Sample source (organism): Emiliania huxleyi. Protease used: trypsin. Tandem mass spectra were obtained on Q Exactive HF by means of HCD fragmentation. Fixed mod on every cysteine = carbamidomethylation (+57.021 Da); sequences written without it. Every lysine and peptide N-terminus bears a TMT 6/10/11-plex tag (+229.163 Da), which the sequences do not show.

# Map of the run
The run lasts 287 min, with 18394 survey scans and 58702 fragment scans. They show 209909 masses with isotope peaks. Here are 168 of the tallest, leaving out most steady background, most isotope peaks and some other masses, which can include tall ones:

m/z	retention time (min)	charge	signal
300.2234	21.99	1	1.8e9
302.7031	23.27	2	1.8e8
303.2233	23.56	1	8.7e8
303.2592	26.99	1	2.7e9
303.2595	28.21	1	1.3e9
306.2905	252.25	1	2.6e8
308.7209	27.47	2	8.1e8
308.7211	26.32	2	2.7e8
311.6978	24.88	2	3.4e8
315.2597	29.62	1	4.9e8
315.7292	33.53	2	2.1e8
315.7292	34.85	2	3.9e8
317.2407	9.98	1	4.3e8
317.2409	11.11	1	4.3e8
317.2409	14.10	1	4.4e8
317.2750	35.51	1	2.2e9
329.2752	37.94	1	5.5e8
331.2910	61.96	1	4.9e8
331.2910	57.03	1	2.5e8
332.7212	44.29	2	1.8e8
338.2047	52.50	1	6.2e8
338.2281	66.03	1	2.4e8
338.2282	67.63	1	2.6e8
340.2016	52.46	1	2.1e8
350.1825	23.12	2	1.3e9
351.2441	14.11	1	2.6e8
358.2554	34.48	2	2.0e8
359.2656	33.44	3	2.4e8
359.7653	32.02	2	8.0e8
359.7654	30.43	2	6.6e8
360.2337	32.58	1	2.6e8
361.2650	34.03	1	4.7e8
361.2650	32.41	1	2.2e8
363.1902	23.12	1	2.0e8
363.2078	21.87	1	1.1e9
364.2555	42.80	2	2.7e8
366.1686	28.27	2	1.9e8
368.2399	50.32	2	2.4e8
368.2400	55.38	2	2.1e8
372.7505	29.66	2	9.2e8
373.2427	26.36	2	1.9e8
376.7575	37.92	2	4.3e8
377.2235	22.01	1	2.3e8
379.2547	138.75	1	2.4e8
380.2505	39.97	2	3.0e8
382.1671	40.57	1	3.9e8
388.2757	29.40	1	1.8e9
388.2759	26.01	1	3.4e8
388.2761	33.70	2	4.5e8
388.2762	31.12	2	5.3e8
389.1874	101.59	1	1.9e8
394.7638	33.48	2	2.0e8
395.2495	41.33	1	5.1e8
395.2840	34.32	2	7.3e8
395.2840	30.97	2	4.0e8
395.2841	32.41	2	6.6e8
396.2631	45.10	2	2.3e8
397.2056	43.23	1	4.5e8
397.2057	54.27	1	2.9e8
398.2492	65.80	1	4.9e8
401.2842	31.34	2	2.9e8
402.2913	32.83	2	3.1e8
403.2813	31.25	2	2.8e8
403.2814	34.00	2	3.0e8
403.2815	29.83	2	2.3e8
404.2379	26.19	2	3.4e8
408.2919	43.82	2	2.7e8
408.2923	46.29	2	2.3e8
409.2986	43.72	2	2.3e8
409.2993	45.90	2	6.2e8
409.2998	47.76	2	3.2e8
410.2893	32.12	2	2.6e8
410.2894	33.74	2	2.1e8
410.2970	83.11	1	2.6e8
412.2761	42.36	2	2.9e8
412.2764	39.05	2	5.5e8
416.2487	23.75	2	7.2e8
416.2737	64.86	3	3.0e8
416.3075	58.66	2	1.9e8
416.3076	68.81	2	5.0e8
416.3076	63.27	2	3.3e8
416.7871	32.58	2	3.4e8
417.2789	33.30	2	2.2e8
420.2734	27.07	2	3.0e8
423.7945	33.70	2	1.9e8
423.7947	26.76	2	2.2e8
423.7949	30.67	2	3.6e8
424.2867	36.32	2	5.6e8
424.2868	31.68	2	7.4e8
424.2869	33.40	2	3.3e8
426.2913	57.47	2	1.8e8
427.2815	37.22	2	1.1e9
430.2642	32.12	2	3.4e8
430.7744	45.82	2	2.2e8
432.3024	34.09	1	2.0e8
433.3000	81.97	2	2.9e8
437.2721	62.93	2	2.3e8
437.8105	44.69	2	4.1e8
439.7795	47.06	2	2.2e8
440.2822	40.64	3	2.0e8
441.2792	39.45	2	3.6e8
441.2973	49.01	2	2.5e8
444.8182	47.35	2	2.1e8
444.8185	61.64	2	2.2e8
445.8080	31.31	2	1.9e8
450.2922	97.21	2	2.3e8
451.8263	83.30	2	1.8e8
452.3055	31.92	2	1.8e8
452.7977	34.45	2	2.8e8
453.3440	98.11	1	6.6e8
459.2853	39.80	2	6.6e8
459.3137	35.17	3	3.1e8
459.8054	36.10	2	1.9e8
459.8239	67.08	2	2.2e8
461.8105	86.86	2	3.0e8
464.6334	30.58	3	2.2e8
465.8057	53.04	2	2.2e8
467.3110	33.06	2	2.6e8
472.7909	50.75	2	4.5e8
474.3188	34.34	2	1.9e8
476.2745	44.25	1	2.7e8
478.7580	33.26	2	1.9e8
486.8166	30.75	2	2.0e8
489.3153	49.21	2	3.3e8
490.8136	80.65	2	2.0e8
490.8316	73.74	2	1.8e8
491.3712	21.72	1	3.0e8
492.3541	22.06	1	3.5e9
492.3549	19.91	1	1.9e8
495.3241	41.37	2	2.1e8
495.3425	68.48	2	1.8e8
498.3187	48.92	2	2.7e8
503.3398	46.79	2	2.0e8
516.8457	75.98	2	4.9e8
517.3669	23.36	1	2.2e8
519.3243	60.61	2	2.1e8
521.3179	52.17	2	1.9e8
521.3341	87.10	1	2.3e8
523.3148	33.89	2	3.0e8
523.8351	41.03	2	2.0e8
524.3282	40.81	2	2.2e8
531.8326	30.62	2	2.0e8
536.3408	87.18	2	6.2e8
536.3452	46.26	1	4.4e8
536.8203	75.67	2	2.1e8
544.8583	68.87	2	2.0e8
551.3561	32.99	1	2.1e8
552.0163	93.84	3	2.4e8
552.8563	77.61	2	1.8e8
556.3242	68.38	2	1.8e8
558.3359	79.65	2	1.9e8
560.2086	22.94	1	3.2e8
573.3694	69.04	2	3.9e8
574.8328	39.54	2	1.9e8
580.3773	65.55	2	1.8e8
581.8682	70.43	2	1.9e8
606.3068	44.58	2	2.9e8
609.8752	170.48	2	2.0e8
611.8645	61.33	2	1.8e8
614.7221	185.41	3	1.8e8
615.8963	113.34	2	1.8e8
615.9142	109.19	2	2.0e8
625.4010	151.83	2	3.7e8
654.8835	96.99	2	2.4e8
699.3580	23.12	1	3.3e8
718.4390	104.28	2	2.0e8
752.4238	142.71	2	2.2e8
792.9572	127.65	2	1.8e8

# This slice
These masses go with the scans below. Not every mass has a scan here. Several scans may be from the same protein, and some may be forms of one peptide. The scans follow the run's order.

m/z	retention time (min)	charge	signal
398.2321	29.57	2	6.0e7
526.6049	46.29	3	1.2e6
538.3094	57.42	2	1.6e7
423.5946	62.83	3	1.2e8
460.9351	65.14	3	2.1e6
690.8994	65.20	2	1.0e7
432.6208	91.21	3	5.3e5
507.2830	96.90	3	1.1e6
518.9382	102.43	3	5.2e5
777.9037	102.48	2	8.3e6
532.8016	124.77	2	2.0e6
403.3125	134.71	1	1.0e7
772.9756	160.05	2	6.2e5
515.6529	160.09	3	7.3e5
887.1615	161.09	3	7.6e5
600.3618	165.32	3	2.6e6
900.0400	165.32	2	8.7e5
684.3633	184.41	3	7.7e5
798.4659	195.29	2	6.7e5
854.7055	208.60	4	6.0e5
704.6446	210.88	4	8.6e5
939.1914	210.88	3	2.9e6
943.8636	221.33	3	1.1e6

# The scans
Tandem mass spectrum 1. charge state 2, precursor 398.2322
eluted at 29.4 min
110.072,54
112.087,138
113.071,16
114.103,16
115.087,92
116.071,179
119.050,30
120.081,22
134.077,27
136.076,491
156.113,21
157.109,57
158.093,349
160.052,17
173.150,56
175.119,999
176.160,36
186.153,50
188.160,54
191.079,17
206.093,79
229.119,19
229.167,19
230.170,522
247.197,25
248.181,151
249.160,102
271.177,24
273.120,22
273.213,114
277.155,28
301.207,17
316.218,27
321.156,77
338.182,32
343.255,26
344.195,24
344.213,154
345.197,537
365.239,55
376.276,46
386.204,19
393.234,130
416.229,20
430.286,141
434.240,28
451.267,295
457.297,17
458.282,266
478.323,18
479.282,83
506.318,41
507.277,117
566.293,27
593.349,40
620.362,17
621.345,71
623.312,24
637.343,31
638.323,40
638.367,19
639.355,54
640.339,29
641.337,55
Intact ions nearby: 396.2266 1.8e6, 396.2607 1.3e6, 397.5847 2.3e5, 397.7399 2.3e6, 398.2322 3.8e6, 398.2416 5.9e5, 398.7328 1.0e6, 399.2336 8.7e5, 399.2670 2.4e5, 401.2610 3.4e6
Interpreted peaks: no assignments
Likeliest peptide: no peptide assigned

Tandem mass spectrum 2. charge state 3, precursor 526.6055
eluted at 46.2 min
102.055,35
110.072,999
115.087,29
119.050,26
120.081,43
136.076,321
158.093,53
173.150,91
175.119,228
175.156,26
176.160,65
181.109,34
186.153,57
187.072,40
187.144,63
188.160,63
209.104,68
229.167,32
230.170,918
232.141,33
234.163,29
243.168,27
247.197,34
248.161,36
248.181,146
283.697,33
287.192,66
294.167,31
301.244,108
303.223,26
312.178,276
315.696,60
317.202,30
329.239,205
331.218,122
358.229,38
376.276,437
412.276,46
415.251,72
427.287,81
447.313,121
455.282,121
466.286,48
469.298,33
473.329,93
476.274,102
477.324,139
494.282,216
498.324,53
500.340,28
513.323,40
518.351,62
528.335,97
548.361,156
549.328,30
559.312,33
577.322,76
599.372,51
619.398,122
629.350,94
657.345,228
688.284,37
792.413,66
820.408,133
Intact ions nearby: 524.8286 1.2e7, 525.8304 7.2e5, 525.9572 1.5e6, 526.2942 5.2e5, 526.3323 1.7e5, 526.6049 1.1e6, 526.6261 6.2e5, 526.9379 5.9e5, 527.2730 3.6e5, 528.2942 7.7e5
Interpreted peaks: 175.119 y1 +R | 312.178 y2 +H | 688.284 y5 +TCD | 329.239 b1 +V | 476.274 b2 +M(ox) | 577.322 b3 +T | 158.093 y1-NH3 | 294.167 y2-H2O | 412.276 b2-CH4SO | 513.323 b3-CH4SO | 559.312 b3-H2O | 301.244 a1 | 549.328 a3 | 110.072 immonium H | 230.170 intact tag
Likeliest peptide: VM(ox)TVTITCDHR
Confidence: very high, 99%

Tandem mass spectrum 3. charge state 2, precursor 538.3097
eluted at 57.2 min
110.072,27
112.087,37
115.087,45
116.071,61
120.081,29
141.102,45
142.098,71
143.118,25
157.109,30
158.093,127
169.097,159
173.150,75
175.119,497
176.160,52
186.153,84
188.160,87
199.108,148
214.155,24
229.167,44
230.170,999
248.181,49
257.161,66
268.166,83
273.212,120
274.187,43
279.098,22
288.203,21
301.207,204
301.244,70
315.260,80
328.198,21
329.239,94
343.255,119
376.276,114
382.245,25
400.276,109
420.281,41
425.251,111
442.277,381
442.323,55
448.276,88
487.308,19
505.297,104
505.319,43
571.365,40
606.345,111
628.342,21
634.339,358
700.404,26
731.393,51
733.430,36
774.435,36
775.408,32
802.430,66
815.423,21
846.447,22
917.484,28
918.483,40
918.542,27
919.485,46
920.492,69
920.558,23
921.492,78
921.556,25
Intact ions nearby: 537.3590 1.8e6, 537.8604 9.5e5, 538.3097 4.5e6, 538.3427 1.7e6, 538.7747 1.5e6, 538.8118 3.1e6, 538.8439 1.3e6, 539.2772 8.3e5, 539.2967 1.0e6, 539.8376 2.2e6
Interpreted peaks: 175.119 y1 +R | 274.187 y2 +V | 442.277 y4 +PA | 628.342 y6 +GE | 775.408 y7 +F | 301.207 b1 +A | 448.276 b2 +F | 505.297 b3 +G | 634.339 b4 +E | 731.393 b5 +P | 802.430 b6 +A | 157.109 y1-H2O | 158.093 y1-NH3 | 257.161 y2-NH3 | 328.198 y3-NH3 | 425.251 y4-NH3 | 273.212 a1 | 420.281 a2 | 606.345 a4 | 774.435 a6 | 268.166 int PAV | 112.087 immonium R-NH3 | 120.081 immonium F | 230.170 intact tag
Likeliest peptide: AFGEPAVR
Confidence: very high, 99%

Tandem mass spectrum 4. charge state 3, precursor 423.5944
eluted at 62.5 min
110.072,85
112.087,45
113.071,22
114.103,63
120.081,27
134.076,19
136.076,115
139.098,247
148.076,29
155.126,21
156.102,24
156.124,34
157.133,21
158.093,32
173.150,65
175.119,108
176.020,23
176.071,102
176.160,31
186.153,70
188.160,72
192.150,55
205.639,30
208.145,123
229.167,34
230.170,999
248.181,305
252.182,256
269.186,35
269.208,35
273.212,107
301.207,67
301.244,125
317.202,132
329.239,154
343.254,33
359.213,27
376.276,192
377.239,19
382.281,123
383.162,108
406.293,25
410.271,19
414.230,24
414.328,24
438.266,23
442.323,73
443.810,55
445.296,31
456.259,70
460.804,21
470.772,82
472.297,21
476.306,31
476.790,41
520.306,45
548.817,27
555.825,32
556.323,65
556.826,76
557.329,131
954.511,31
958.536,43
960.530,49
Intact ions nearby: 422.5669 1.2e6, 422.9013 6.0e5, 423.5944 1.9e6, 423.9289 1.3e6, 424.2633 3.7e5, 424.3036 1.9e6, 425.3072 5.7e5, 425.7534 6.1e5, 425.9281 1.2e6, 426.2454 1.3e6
Interpreted peaks: no assignments
Likeliest peptide: not identified

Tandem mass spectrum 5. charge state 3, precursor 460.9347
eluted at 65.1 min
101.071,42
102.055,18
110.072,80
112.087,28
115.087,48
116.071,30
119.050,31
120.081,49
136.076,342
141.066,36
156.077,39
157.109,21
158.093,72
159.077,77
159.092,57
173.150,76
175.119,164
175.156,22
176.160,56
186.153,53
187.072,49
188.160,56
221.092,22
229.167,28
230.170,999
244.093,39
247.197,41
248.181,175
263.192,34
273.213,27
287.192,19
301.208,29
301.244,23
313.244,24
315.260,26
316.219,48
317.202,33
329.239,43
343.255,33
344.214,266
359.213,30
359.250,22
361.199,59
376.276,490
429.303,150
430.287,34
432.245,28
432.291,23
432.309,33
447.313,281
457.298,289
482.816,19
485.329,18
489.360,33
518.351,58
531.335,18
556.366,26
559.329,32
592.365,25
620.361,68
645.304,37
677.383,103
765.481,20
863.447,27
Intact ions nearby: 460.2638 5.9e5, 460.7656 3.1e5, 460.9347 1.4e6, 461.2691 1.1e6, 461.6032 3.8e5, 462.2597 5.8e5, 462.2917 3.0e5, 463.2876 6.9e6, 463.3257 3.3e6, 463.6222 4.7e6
Interpreted peaks: 376.276 y1 +K | 447.313 y2 +A | 518.351 y3 +A | 344.214 b1 +N | 457.298 b2 +I | 620.361 b3 +Y | 677.383 b4 +G | 863.447 b6 +AD | 359.250 y1-NH3 | 430.287 y2-NH3 | 316.219 a1 | 429.303 a2 | 592.365 a3 | 159.077 int AD-CO | 187.072 int AD | 221.092 int YG | 244.093 int GAD | 136.076 immonium Y | 230.170 intact tag
Likeliest peptide: NIYGADAAK
Confidence: high, 95%

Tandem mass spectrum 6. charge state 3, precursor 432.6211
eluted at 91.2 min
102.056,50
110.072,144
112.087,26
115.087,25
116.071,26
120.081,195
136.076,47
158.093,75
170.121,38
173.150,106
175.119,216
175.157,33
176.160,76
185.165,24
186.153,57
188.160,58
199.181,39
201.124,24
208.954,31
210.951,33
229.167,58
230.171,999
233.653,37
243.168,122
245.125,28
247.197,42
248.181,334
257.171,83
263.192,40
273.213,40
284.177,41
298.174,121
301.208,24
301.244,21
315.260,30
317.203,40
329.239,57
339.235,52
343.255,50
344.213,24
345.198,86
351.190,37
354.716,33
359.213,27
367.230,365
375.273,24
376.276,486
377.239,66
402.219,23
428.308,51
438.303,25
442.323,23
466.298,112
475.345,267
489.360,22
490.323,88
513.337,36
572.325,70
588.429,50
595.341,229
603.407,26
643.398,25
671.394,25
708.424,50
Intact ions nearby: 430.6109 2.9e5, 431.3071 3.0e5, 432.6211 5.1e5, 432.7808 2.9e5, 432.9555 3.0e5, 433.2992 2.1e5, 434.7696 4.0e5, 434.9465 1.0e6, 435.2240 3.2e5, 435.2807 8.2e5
Interpreted peaks: 376.276 y1 +K | 475.345 y2 +V | 588.429 y3 +I | 367.230 b1 +H | 466.298 b2 +V | 233.653 b2²⁺ | 595.341 b3 +E | 298.174 b3²⁺ | 708.424 b4 +L | 354.716 b4²⁺ | 339.235 a1 | 438.303 a2 | 102.056 immonium E | 110.072 immonium H | 230.171 intact tag
Likeliest peptide: HVELIVK
Confidence: very high, 99%

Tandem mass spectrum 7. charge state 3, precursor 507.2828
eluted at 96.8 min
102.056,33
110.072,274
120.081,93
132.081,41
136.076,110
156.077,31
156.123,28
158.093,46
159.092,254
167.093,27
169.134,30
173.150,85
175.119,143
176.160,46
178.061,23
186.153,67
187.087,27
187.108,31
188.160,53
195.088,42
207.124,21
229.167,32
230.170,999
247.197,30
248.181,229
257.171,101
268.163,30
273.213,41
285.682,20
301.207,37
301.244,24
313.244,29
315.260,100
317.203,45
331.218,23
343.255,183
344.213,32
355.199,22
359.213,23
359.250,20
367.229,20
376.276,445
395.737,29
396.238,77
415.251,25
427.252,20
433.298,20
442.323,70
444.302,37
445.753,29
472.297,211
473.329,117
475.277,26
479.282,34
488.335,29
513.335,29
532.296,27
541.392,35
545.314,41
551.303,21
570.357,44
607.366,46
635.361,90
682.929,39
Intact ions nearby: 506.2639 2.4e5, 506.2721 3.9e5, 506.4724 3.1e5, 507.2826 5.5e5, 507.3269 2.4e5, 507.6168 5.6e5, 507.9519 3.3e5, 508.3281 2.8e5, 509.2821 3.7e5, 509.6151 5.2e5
Interpreted peaks: 376.276 y1 +K | 513.335 y2 +H | 257.171 y2²⁺ | 570.357 y3 +G | 285.682 y3²⁺ | 343.255 b1 +I | 472.297 b2 +E | 635.361 b3 +Y | 359.250 y1-NH3 | 315.260 a1 | 444.302 a2 | 607.366 a3 | 102.056 immonium E | 110.072 immonium H | 136.076 immonium Y | 159.092 immonium W | 230.170 intact tag
Likeliest peptide: IEYWEGHK
Confidence: high, 95%

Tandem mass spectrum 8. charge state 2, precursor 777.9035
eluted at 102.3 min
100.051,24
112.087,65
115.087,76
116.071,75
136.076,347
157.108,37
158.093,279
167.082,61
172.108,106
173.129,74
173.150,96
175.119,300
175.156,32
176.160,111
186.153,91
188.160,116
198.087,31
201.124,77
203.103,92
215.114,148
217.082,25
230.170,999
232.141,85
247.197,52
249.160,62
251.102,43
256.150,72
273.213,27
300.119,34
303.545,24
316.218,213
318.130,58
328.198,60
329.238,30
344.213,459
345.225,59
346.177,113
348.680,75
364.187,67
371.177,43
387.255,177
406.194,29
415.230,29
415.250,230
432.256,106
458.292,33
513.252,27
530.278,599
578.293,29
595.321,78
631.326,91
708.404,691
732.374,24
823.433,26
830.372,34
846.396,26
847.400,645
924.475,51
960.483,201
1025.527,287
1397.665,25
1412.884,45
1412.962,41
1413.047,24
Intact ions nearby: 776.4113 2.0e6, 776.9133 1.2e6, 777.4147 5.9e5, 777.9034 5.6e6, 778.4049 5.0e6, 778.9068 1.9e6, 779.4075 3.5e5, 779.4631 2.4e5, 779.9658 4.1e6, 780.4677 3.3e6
Interpreted peaks: 175.119 y1 +R | 232.141 y2 +G | 345.225 y3 +L | 432.256 y4 +S | 595.321 y5 +Y | 708.404 y6 +I | 823.433 y7 +D | 924.475 y8 +T | 1025.527 y9 +T | 344.213 b1 +N | 415.250 b2 +A | 530.278 b3 +D | 631.326 b4 +T | 732.374 b5 +T | 847.400 b6 +D | 960.483 b7 +I | 157.108 y1-H2O | 158.093 y1-NH3 | 215.114 y2-NH3 | 328.198 y3-NH3 | 415.230 y4-NH3 | 578.293 y5-NH3 | 513.252 b3-NH3 | 830.372 b6-NH3 | 316.218 a1 | 387.255 a2 | 173.129 int SL-CO | 201.124 int SL | 203.103 int TT | 217.082 int DT | 251.102 int YS | 300.119 int DTT-H2O | 318.130 int DTT | 346.177 int IYS-H2O | 364.187 int IYS | 112.087 immonium R-NH3 | 136.076 immonium Y | 230.170 intact tag
Likeliest peptide: NADTTDIYSLGR
Confidence: very high, 99%

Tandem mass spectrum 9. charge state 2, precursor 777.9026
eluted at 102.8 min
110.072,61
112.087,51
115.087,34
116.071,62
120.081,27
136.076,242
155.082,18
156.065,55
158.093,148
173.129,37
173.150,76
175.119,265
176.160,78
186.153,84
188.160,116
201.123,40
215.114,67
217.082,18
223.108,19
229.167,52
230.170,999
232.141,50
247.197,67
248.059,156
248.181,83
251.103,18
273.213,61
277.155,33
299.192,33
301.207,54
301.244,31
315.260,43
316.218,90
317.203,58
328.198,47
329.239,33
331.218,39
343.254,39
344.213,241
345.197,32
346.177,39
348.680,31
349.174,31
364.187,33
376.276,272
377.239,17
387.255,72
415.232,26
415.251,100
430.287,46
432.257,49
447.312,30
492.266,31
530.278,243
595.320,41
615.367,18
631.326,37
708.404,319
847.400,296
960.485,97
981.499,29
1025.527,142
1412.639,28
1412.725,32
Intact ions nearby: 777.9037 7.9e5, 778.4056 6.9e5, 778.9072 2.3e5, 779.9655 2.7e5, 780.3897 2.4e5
The same precursor as scan 8. Shared peaks include scan 8's b6, b7, y1, y2, y4, y5, y6 and y9.
Interpreted peaks: 175.119 y1 +R | 232.141 y2 +G | 432.257 y4 +SL | 595.320 y5 +Y | 708.404 y6 +I | 1025.527 y9 +TTD | 344.213 b1 +N | 415.251 b2 +A | 530.278 b3 +D | 631.326 b4 +T | 847.400 b6 +TD | 960.485 b7 +I | 158.093 y1-NH3 | 215.114 y2-NH3 | 328.198 y3-NH3 | 415.232 y4-NH3 | 316.218 a1 | 387.255 a2 | 173.129 int SL-CO | 201.123 int SL | 217.082 int DT | 223.108 int YS-CO | 251.103 int YS | 277.155 int IY | 346.177 int IYS-H2O | 364.187 int IYS | 112.087 immonium R-NH3 | 136.076 immonium Y | 230.170 intact tag
Likeliest peptide: NADTTDIYSLGR
Confidence: very high, 99%

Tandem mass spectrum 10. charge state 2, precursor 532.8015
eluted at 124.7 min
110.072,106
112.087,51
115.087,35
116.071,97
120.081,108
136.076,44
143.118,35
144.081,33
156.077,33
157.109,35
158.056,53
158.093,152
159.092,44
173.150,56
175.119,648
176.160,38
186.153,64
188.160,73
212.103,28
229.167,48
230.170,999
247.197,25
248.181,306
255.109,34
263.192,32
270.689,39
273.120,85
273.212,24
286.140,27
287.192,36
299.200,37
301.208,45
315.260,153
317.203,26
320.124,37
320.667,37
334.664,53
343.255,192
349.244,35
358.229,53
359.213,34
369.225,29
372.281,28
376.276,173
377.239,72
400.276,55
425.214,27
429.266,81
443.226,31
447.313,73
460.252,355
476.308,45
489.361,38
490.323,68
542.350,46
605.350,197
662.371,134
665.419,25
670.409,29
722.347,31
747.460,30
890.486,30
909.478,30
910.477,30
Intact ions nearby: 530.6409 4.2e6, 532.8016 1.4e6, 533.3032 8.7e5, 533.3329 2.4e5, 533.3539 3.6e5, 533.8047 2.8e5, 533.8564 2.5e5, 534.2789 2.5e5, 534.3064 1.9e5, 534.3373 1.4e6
Interpreted peaks: 175.119 y1 +R | 460.252 y4 +GLD | 722.347 y6 +FD | 343.255 b1 +I | 490.323 b2 +F | 605.350 b3 +D | 662.371 b4 +G | 890.486 b6 +LD | 157.109 y1-H2O | 158.093 y1-NH3 | 273.120 y2-NH3 | 443.226 y4-NH3 | 315.260 a1 | 286.140 int DGL | 320.124 int FDG | 112.087 immonium R-NH3 | 120.081 immonium F | 230.170 intact tag
Likeliest peptide: IFDGLDR
Confidence: high, 95%

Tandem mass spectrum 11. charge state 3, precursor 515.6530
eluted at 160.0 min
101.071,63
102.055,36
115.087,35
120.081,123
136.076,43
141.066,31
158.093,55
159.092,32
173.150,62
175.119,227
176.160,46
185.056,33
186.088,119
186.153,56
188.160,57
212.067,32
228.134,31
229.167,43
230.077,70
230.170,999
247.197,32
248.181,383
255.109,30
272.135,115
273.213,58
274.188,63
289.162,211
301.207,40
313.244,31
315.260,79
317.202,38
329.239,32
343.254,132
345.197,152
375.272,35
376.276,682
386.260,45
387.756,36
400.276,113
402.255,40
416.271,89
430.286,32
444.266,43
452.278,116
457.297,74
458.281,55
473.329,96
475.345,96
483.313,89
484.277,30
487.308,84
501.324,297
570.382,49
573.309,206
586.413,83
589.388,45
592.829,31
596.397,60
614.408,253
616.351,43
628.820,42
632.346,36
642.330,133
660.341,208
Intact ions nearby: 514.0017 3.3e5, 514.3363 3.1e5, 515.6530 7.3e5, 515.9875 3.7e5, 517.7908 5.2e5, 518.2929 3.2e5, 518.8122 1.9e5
Interpreted peaks: 376.276 y1 +K | 475.345 y2 +V | 589.388 y3 +N | 343.254 b1 +I | 400.276 b2 +G | 501.324 b3 +T | 614.408 b4 +L | 483.313 b3-H2O | 596.397 b4-H2O | 315.260 a1 | 473.329 a3 | 586.413 a4 | 230.170 intact tag
Likeliest peptide: IGTLLNDNVK
Confidence: very high, 99%

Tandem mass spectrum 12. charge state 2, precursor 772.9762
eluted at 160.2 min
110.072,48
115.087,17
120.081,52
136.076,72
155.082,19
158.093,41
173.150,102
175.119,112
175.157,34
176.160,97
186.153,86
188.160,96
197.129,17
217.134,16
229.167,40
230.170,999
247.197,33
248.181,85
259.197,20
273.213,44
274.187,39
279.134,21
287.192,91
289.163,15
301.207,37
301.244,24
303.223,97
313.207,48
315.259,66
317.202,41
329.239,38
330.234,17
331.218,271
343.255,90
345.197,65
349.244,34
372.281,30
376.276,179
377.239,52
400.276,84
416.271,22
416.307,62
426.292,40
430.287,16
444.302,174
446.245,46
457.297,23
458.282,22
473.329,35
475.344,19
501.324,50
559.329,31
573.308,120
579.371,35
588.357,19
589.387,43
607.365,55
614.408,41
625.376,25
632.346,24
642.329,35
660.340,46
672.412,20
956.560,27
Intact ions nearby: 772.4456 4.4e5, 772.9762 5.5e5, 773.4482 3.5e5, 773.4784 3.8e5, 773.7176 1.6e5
The same neutral mass as scan 11, at another charge and at about the same time. Shared peaks include scan 11's b1, b2, b3, b4, y1, y2 and y3.
Interpreted peaks: 376.276 y1 +K | 475.344 y2 +V | 589.387 y3 +N | 343.255 b1 +I | 400.276 b2 +G | 501.324 b3 +T | 614.408 b4 +L | 956.560 b7 +LND | 315.259 a1 | 372.281 a2 | 473.329 a3 | 230.170 intact tag
Likeliest peptide: IGTLLNDNVK
Confidence: very high, 99%

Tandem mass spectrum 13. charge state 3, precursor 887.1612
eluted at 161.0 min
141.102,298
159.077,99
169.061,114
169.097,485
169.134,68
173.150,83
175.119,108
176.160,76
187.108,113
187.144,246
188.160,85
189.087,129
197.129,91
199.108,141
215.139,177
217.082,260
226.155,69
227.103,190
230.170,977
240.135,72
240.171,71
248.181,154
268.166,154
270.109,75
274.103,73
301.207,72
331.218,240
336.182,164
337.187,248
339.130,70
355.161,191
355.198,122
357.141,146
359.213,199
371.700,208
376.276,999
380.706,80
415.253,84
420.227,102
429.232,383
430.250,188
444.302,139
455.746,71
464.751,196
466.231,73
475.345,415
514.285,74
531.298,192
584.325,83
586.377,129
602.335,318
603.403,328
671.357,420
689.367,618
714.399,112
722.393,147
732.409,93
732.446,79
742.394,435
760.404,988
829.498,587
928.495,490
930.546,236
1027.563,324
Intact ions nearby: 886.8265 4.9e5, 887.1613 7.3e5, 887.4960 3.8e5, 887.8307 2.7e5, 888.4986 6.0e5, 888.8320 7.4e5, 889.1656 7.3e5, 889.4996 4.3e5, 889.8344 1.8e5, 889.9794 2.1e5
Interpreted peaks: 376.276 y1 +K | 475.345 y2 +V | 603.403 y3 +Q | 732.446 y4 +E | 829.498 y5 +P | 415.253 y5²⁺ | 930.546 y6 +T | 359.213 b1 +E | 430.250 b2 +A | 531.298 b3 +T | 602.335 b4 +A | 689.367 b5 +S | 760.404 b6 +A | 928.495 b8 +PA | 1027.563 b9 +V | 586.377 y3-NH3 | 584.325 b4-H2O | 671.357 b5-H2O | 742.394 b6-H2O | 331.218 a1 | 732.409 a6 | 141.102 int AP-CO | 159.077 int AS | 169.097 int AP | 187.108 int VS | 187.144 int TI-CO | 189.087 int SE-CO | 197.129 int TI-H2O | 199.108 int TP | 215.139 int TI | 217.082 int SE | 227.103 int PE | 240.135 int APA | 268.166 int PAV | 274.103 int SEG | 355.161 int PEQ | 355.198 int PAVS | 230.170 intact tag
Likeliest peptide: EATASAPAVSEGTITLTPEQVK at M+1
Confidence: very high, 99%

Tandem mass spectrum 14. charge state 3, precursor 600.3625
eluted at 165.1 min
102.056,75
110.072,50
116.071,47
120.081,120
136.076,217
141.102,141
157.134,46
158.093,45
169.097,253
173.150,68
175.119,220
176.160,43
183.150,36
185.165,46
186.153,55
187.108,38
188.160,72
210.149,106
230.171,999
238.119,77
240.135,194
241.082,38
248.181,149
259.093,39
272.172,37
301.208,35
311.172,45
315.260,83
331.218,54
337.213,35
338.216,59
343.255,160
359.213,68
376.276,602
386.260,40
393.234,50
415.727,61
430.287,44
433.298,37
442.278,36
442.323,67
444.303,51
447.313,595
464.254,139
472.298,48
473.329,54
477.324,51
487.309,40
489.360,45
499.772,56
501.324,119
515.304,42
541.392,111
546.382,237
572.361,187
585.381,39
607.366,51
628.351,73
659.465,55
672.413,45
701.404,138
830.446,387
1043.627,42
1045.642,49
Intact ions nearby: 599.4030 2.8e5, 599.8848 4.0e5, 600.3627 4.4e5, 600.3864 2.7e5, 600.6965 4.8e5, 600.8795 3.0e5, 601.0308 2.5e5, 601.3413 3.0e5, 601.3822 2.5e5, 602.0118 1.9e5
Interpreted peaks: 376.276 y1 +K | 447.313 y2 +A | 546.382 y3 +V | 659.465 y4 +L | 343.255 b1 +L | 430.287 b2 +S | 501.324 b3 +A | 572.361 b4 +A | 701.404 b5 +E | 830.446 b6 +E | 315.260 a1 | 473.329 a3 | 240.135 int PAA | 311.172 int PAAA | 102.056 immonium E | 230.171 intact tag
Likeliest peptide: LSAAEEPAAALVAK
Confidence: very high, 99%

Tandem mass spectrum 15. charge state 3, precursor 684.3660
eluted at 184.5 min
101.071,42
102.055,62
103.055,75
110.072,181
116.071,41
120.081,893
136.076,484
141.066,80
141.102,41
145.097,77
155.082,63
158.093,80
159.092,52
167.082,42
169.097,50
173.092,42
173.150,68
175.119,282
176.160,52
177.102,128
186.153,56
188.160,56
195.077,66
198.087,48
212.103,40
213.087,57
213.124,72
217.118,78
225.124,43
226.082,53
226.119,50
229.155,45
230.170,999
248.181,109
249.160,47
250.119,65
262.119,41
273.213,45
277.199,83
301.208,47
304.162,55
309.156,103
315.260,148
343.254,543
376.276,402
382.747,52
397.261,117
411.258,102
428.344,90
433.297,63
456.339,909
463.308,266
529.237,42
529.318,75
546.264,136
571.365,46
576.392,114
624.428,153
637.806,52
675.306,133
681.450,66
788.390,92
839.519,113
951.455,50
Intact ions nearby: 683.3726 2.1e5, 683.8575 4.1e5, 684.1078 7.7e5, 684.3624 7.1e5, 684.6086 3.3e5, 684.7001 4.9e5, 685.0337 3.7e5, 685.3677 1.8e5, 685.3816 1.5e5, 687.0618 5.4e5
Interpreted peaks: 175.119 y1 +R | 304.162 y2 +E | 546.264 y4 +NQ | 675.306 y5 +E | 788.390 y6 +L | 951.455 y7 +Y | 343.254 b1 +L | 456.339 b2 +I | 624.428 b4 +PA | 681.450 b5 +G | 839.519 b7 +TG | 158.093 y1-NH3 | 529.237 y4-NH3 | 315.260 a1 | 428.344 a2 | 141.102 int PA-CO | 169.097 int PA | 226.119 int PAG | 262.119 int FN | 101.071 immonium Q | 102.055 immonium E | 120.081 immonium F | 136.076 immonium Y | 230.170 intact tag
Likeliest peptide: LIPAGTGFNYLENQER
Confidence: very high, 99%

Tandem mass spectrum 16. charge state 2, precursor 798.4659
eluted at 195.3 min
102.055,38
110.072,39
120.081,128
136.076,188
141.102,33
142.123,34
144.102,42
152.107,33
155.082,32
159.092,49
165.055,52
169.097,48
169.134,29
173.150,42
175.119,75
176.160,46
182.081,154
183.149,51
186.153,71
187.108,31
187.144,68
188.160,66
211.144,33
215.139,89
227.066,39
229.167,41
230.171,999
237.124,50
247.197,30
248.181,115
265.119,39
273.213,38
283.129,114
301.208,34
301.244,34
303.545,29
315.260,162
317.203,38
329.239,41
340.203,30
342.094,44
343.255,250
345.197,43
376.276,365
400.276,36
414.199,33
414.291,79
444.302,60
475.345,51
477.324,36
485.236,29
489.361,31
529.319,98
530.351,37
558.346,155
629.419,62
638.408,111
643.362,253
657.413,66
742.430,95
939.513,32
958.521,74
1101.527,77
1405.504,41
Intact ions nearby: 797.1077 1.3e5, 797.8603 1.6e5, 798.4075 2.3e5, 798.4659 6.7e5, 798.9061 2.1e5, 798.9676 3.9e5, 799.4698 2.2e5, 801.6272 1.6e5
Interpreted peaks: 376.276 y1 +K | 475.345 y2 +V | 638.408 y3 +Y | 939.513 y5 +WD | 343.255 b1 +L | 444.302 b2 +T | 558.346 b3 +N | 657.413 b4 +V | 958.521 b6 +WD | 315.260 a1 | 530.351 a3 | 629.419 a4 | 136.076 immonium Y | 159.092 immonium W | 230.171 intact tag
Likeliest peptide: LTNVWDYVK
Confidence: very high, 99%

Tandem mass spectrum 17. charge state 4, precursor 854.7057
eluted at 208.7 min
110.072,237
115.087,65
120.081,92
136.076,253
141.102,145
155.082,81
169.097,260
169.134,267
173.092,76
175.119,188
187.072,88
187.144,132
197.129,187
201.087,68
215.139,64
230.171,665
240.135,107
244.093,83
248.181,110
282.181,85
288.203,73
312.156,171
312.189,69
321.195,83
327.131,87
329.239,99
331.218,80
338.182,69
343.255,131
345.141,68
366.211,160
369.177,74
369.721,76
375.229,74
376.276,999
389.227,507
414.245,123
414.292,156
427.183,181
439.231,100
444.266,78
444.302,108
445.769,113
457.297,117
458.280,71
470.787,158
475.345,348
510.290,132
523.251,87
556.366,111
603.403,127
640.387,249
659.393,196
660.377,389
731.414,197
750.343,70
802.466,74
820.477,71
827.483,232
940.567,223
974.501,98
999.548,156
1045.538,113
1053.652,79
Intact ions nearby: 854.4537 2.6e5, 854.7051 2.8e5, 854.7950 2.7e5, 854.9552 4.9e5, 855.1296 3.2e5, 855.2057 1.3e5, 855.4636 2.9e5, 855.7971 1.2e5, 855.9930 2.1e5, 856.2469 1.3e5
Interpreted peaks: 376.276 y1 +K | 475.345 y2 +V | 603.403 y3 +Q | 331.218 b1 +T | 444.302 b2 +L | 660.377 b4 +TD | 731.414 b5 +A | 974.501 b8 +ADG | 1045.538 b9 +A | 240.135 int PAA | 244.093 int ADG | 312.156 int PVD | 369.177 int PAAE | 427.183 int PVDD | 230.171 intact tag
Likeliest peptide: TLTDAADGAPVDDATPAAEATITLTAEQVK at M+1
Confidence: high, 90%

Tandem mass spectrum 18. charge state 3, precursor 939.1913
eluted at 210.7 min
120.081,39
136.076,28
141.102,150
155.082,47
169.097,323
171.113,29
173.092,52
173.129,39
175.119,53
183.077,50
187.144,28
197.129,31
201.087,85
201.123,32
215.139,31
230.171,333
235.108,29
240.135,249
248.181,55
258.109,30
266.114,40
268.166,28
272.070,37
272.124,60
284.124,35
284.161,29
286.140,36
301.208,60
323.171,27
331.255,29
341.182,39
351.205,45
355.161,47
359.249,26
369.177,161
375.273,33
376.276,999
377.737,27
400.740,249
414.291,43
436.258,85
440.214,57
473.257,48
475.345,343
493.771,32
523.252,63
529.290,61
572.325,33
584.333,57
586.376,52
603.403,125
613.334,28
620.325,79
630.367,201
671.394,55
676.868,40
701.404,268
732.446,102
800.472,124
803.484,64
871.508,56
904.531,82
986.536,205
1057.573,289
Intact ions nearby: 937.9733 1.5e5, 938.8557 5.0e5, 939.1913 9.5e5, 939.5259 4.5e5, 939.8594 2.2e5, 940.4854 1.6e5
Interpreted peaks: 376.276 y1 +K | 475.345 y2 +V | 603.403 y3 +Q | 732.446 y4 +E | 803.484 y5 +A | 904.531 y6 +T | 301.208 b1 +A | 414.291 b2 +L | 630.367 b4 +TD | 701.404 b5 +A | 800.472 b6 +V | 871.508 b7 +A | 986.536 b8 +D | 1057.573 b9 +A | 359.249 y1-NH3 | 586.376 y3-NH3 | 141.102 int AP-CO | 155.082 int AT-H2O | 169.097 int AP | 171.113 int AV | 173.092 int AT | 173.129 int TV-CO | 183.077 int AE-H2O | 187.144 int LT-CO | 197.129 int LT-H2O | 201.087 int AE | 201.123 int TV | 215.139 int LT | 240.135 int APA | 258.109 int EQ | 272.124 int AAE | 284.124 int DAP | 286.140 int DAV | 355.161 int ADAP | 369.177 int PAAE | 440.214 int PAAEA | 230.171 intact tag
Likeliest peptide: ALTDAVADAPAAEATVTLTAEQVK at M+1
Confidence: very high, 99%

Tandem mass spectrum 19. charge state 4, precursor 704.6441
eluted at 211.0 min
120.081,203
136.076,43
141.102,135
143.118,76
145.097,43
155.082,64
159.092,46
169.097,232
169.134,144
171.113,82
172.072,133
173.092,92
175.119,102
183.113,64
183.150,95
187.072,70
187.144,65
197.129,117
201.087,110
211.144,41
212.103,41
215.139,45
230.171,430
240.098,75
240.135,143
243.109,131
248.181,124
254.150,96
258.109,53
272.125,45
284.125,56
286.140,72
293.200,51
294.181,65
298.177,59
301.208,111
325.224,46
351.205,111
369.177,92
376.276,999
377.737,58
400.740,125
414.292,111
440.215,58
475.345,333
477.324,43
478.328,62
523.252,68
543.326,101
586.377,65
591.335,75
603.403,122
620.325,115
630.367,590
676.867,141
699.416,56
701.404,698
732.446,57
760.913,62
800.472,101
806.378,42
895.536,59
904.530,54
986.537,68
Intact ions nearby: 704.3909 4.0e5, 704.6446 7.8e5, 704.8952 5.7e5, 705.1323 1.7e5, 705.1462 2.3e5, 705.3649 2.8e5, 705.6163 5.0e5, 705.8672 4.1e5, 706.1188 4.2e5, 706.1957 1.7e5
Interpreted peaks: 376.276 y1 +K | 475.345 y2 +V | 603.403 y3 +Q | 732.446 y4 +E | 904.530 y6 +TA | 301.208 b1 +A | 414.292 b2 +L | 630.367 b4 +TD | 701.404 b5 +A | 800.472 b6 +V | 986.537 b8 +AD | 586.377 y3-NH3 | 141.102 int AP-CO | 143.118 int AV-CO | 145.097 int AT-CO | 155.082 int AT-H2O | 169.097 int AP | 171.113 int AV | 173.092 int AT | 187.072 int DA | 187.144 int LT-CO | 197.129 int LT-H2O | 201.087 int AE | 215.139 int LT | 240.098 int EQ-H2O | 240.135 int APA | 258.109 int EQ | 272.125 int AAE | 284.125 int DAP | 286.140 int DAV | 369.177 int PAAE | 440.215 int PAAEA | 230.171 intact tag
Likeliest peptide: ALTDAVADAPAAEATVTLTAEQVK at M+1
Confidence: high, 90%

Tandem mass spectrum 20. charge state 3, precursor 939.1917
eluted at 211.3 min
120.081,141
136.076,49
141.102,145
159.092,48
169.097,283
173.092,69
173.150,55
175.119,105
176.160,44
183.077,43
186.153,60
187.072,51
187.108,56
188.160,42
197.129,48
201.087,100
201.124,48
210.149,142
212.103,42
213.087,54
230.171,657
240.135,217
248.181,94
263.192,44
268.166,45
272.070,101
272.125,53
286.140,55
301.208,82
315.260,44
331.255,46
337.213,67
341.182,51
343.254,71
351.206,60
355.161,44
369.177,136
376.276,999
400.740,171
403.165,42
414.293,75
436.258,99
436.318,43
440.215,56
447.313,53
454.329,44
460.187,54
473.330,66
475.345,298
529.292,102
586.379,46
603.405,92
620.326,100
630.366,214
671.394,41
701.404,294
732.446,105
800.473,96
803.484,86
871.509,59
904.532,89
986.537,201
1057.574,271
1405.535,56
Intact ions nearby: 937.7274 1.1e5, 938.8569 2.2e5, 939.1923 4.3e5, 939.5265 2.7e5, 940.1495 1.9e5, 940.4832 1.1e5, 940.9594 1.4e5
Interpreted peaks: 376.276 y1 +K | 475.345 y2 +V | 603.405 y3 +Q | 732.446 y4 +E | 803.484 y5 +A | 904.532 y6 +T | 301.208 b1 +A | 414.293 b2 +L | 630.366 b4 +TD | 701.404 b5 +A | 800.473 b6 +V | 871.509 b7 +A | 986.537 b8 +D | 1057.574 b9 +A | 586.379 y3-NH3 | 141.102 int AP-CO | 169.097 int AP | 173.092 int AT | 183.077 int AE-H2O | 187.072 int DA | 201.087 int AE | 201.124 int TV | 240.135 int APA | 272.125 int AAE | 286.140 int DAV | 355.161 int ADAP | 369.177 int PAAE | 440.215 int PAAEA | 230.171 intact tag
Likeliest peptide: ALTDAVADAPAAEATVTLTAEQVK at M+1
Confidence: very high, 99%

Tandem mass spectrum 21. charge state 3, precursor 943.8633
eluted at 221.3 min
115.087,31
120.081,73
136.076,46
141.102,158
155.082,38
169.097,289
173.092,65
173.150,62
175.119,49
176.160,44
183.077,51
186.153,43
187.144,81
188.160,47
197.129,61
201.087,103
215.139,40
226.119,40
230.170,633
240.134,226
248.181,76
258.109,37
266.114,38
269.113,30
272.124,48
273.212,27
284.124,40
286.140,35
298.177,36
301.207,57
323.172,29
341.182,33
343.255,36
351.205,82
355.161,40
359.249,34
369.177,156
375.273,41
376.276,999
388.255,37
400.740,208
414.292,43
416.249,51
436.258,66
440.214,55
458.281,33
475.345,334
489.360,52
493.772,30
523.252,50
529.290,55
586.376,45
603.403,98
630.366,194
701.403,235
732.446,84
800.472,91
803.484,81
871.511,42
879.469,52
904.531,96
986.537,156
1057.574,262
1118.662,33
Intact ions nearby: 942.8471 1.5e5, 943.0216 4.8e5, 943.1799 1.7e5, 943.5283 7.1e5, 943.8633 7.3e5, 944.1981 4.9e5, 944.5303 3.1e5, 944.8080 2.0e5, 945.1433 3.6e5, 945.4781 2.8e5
Interpreted peaks: 376.276 y1 +K | 475.345 y2 +V | 603.403 y3 +Q | 732.446 y4 +E | 803.484 y5 +A | 904.531 y6 +T | 1118.662 y8 +TL | 301.207 b1 +A | 414.292 b2 +L | 630.366 b4 +TD | 701.403 b5 +A | 800.472 b6 +V | 871.511 b7 +A | 986.537 b8 +D | 1057.574 b9 +A | 359.249 y1-NH3 | 586.376 y3-NH3 | 273.212 a1 | 141.102 int AP-CO | 155.082 int AT-H2O | 169.097 int AP | 173.092 int AT | 183.077 int AE-H2O | 187.144 int LT-CO | 197.129 int LT-H2O | 201.087 int AE | 215.139 int LT | 240.134 int APA | 258.109 int EQ | 272.124 int AAE | 284.124 int DAP | 286.140 int DAV | 355.161 int ADAP | 369.177 int PAAE | 440.214 int PAAEA | 230.170 intact tag
Likeliest peptide: ALTDAVADAPAAEATITLTAEQVK at M+1
Confidence: very high, 99%

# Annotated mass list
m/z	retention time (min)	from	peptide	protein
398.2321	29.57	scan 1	unlabelled	-
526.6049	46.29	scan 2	VM(ox)TVTITCDHR	Dihydrolipoamide acetyltransferase component of pyruvate dehydrogenase complex (R1DWX5)
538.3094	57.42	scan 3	AFGEPAVR	3'-5' exonuclease (R1DHH1)
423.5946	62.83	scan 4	unlabelled	-
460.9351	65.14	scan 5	NIYGADAAK	Dihydrolipoamide acetyltransferase component of pyruvate dehydrogenase complex (R1DWX5)
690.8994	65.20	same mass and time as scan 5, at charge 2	NIYGADAAK	Dihydrolipoamide acetyltransferase component of pyruvate dehydrogenase complex (R1DWX5)
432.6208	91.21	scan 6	HVELIVK	rpoC2
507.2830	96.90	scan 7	IEYWEGHK	rpoC2
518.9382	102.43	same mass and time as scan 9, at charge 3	NADTTDIYSLGR	Dihydrolipoamide acetyltransferase component of pyruvate dehydrogenase complex (R1DWX5)
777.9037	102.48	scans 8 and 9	NADTTDIYSLGR	Dihydrolipoamide acetyltransferase component of pyruvate dehydrogenase complex (R1DWX5)
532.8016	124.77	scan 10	IFDGLDR	UDP-galactopyranose mutase (R1BLZ3)
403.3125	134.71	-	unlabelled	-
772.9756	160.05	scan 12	IGTLLNDNVK	rpoC2
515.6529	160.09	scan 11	IGTLLNDNVK	rpoC2
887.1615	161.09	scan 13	EATASAPAVSEGTITLTPEQVK at M+1	3'-5' exonuclease (R1DHH1)
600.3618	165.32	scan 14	LSAAEEPAAALVAK	3'-5' exonuclease (R1DHH1)
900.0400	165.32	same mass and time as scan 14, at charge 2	LSAAEEPAAALVAK	3'-5' exonuclease (R1DHH1)
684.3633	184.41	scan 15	LIPAGTGFNYLENQER	rpoC2
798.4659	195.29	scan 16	LTNVWDYVK	UDP-galactopyranose mutase (R1BLZ3)
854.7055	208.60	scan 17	TLTDAADGAPVDDATPAAEATITLTAEQVK at M+1	3'-5' exonuclease (R1DHH1)
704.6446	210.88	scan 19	ALTDAVADAPAAEATVTLTAEQVK at M+1	3'-5' exonuclease (R1DHH1)
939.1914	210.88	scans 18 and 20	ALTDAVADAPAAEATVTLTAEQVK at M+1	3'-5' exonuclease (R1DHH1)
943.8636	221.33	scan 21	ALTDAVADAPAAEATITLTAEQVK at M+1	3'-5' exonuclease (R1DHH1)

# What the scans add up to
- Scans 2, 5, 8 and 9: 3 peptides of Dihydrolipoamide acetyltransferase component of pyruvate dehydrogenase complex (EMIHUDRAFT_448908, R1DWX5). These scans cover residues 336-347 and 426-445 of its 463 residues.
- Scans 3, 13, 14, 17, 18, 19, 20 and 21: 6 peptides of 3'-5' exonuclease (EMIHUDRAFT_105320, R1DHH1). These scans cover residues 103-170, 179-208 and 217-240 of its 542 residues.
- Scans 6, 7, 11, 12 and 15: 4 peptides of DNA-directed RNA polymerase subunit beta'' (rpoC2, Q4G3A5). These scans cover residues 359-366, 916-925, 1116-1122 and 1220-1235 of its 1267 residues.
- Scans 10 and 16: 2 peptides of UDP-galactopyranose mutase (EMIHUDRAFT_452618, R1BLZ3). These scans cover residues 361-369 and 648-654 of its 682 residues.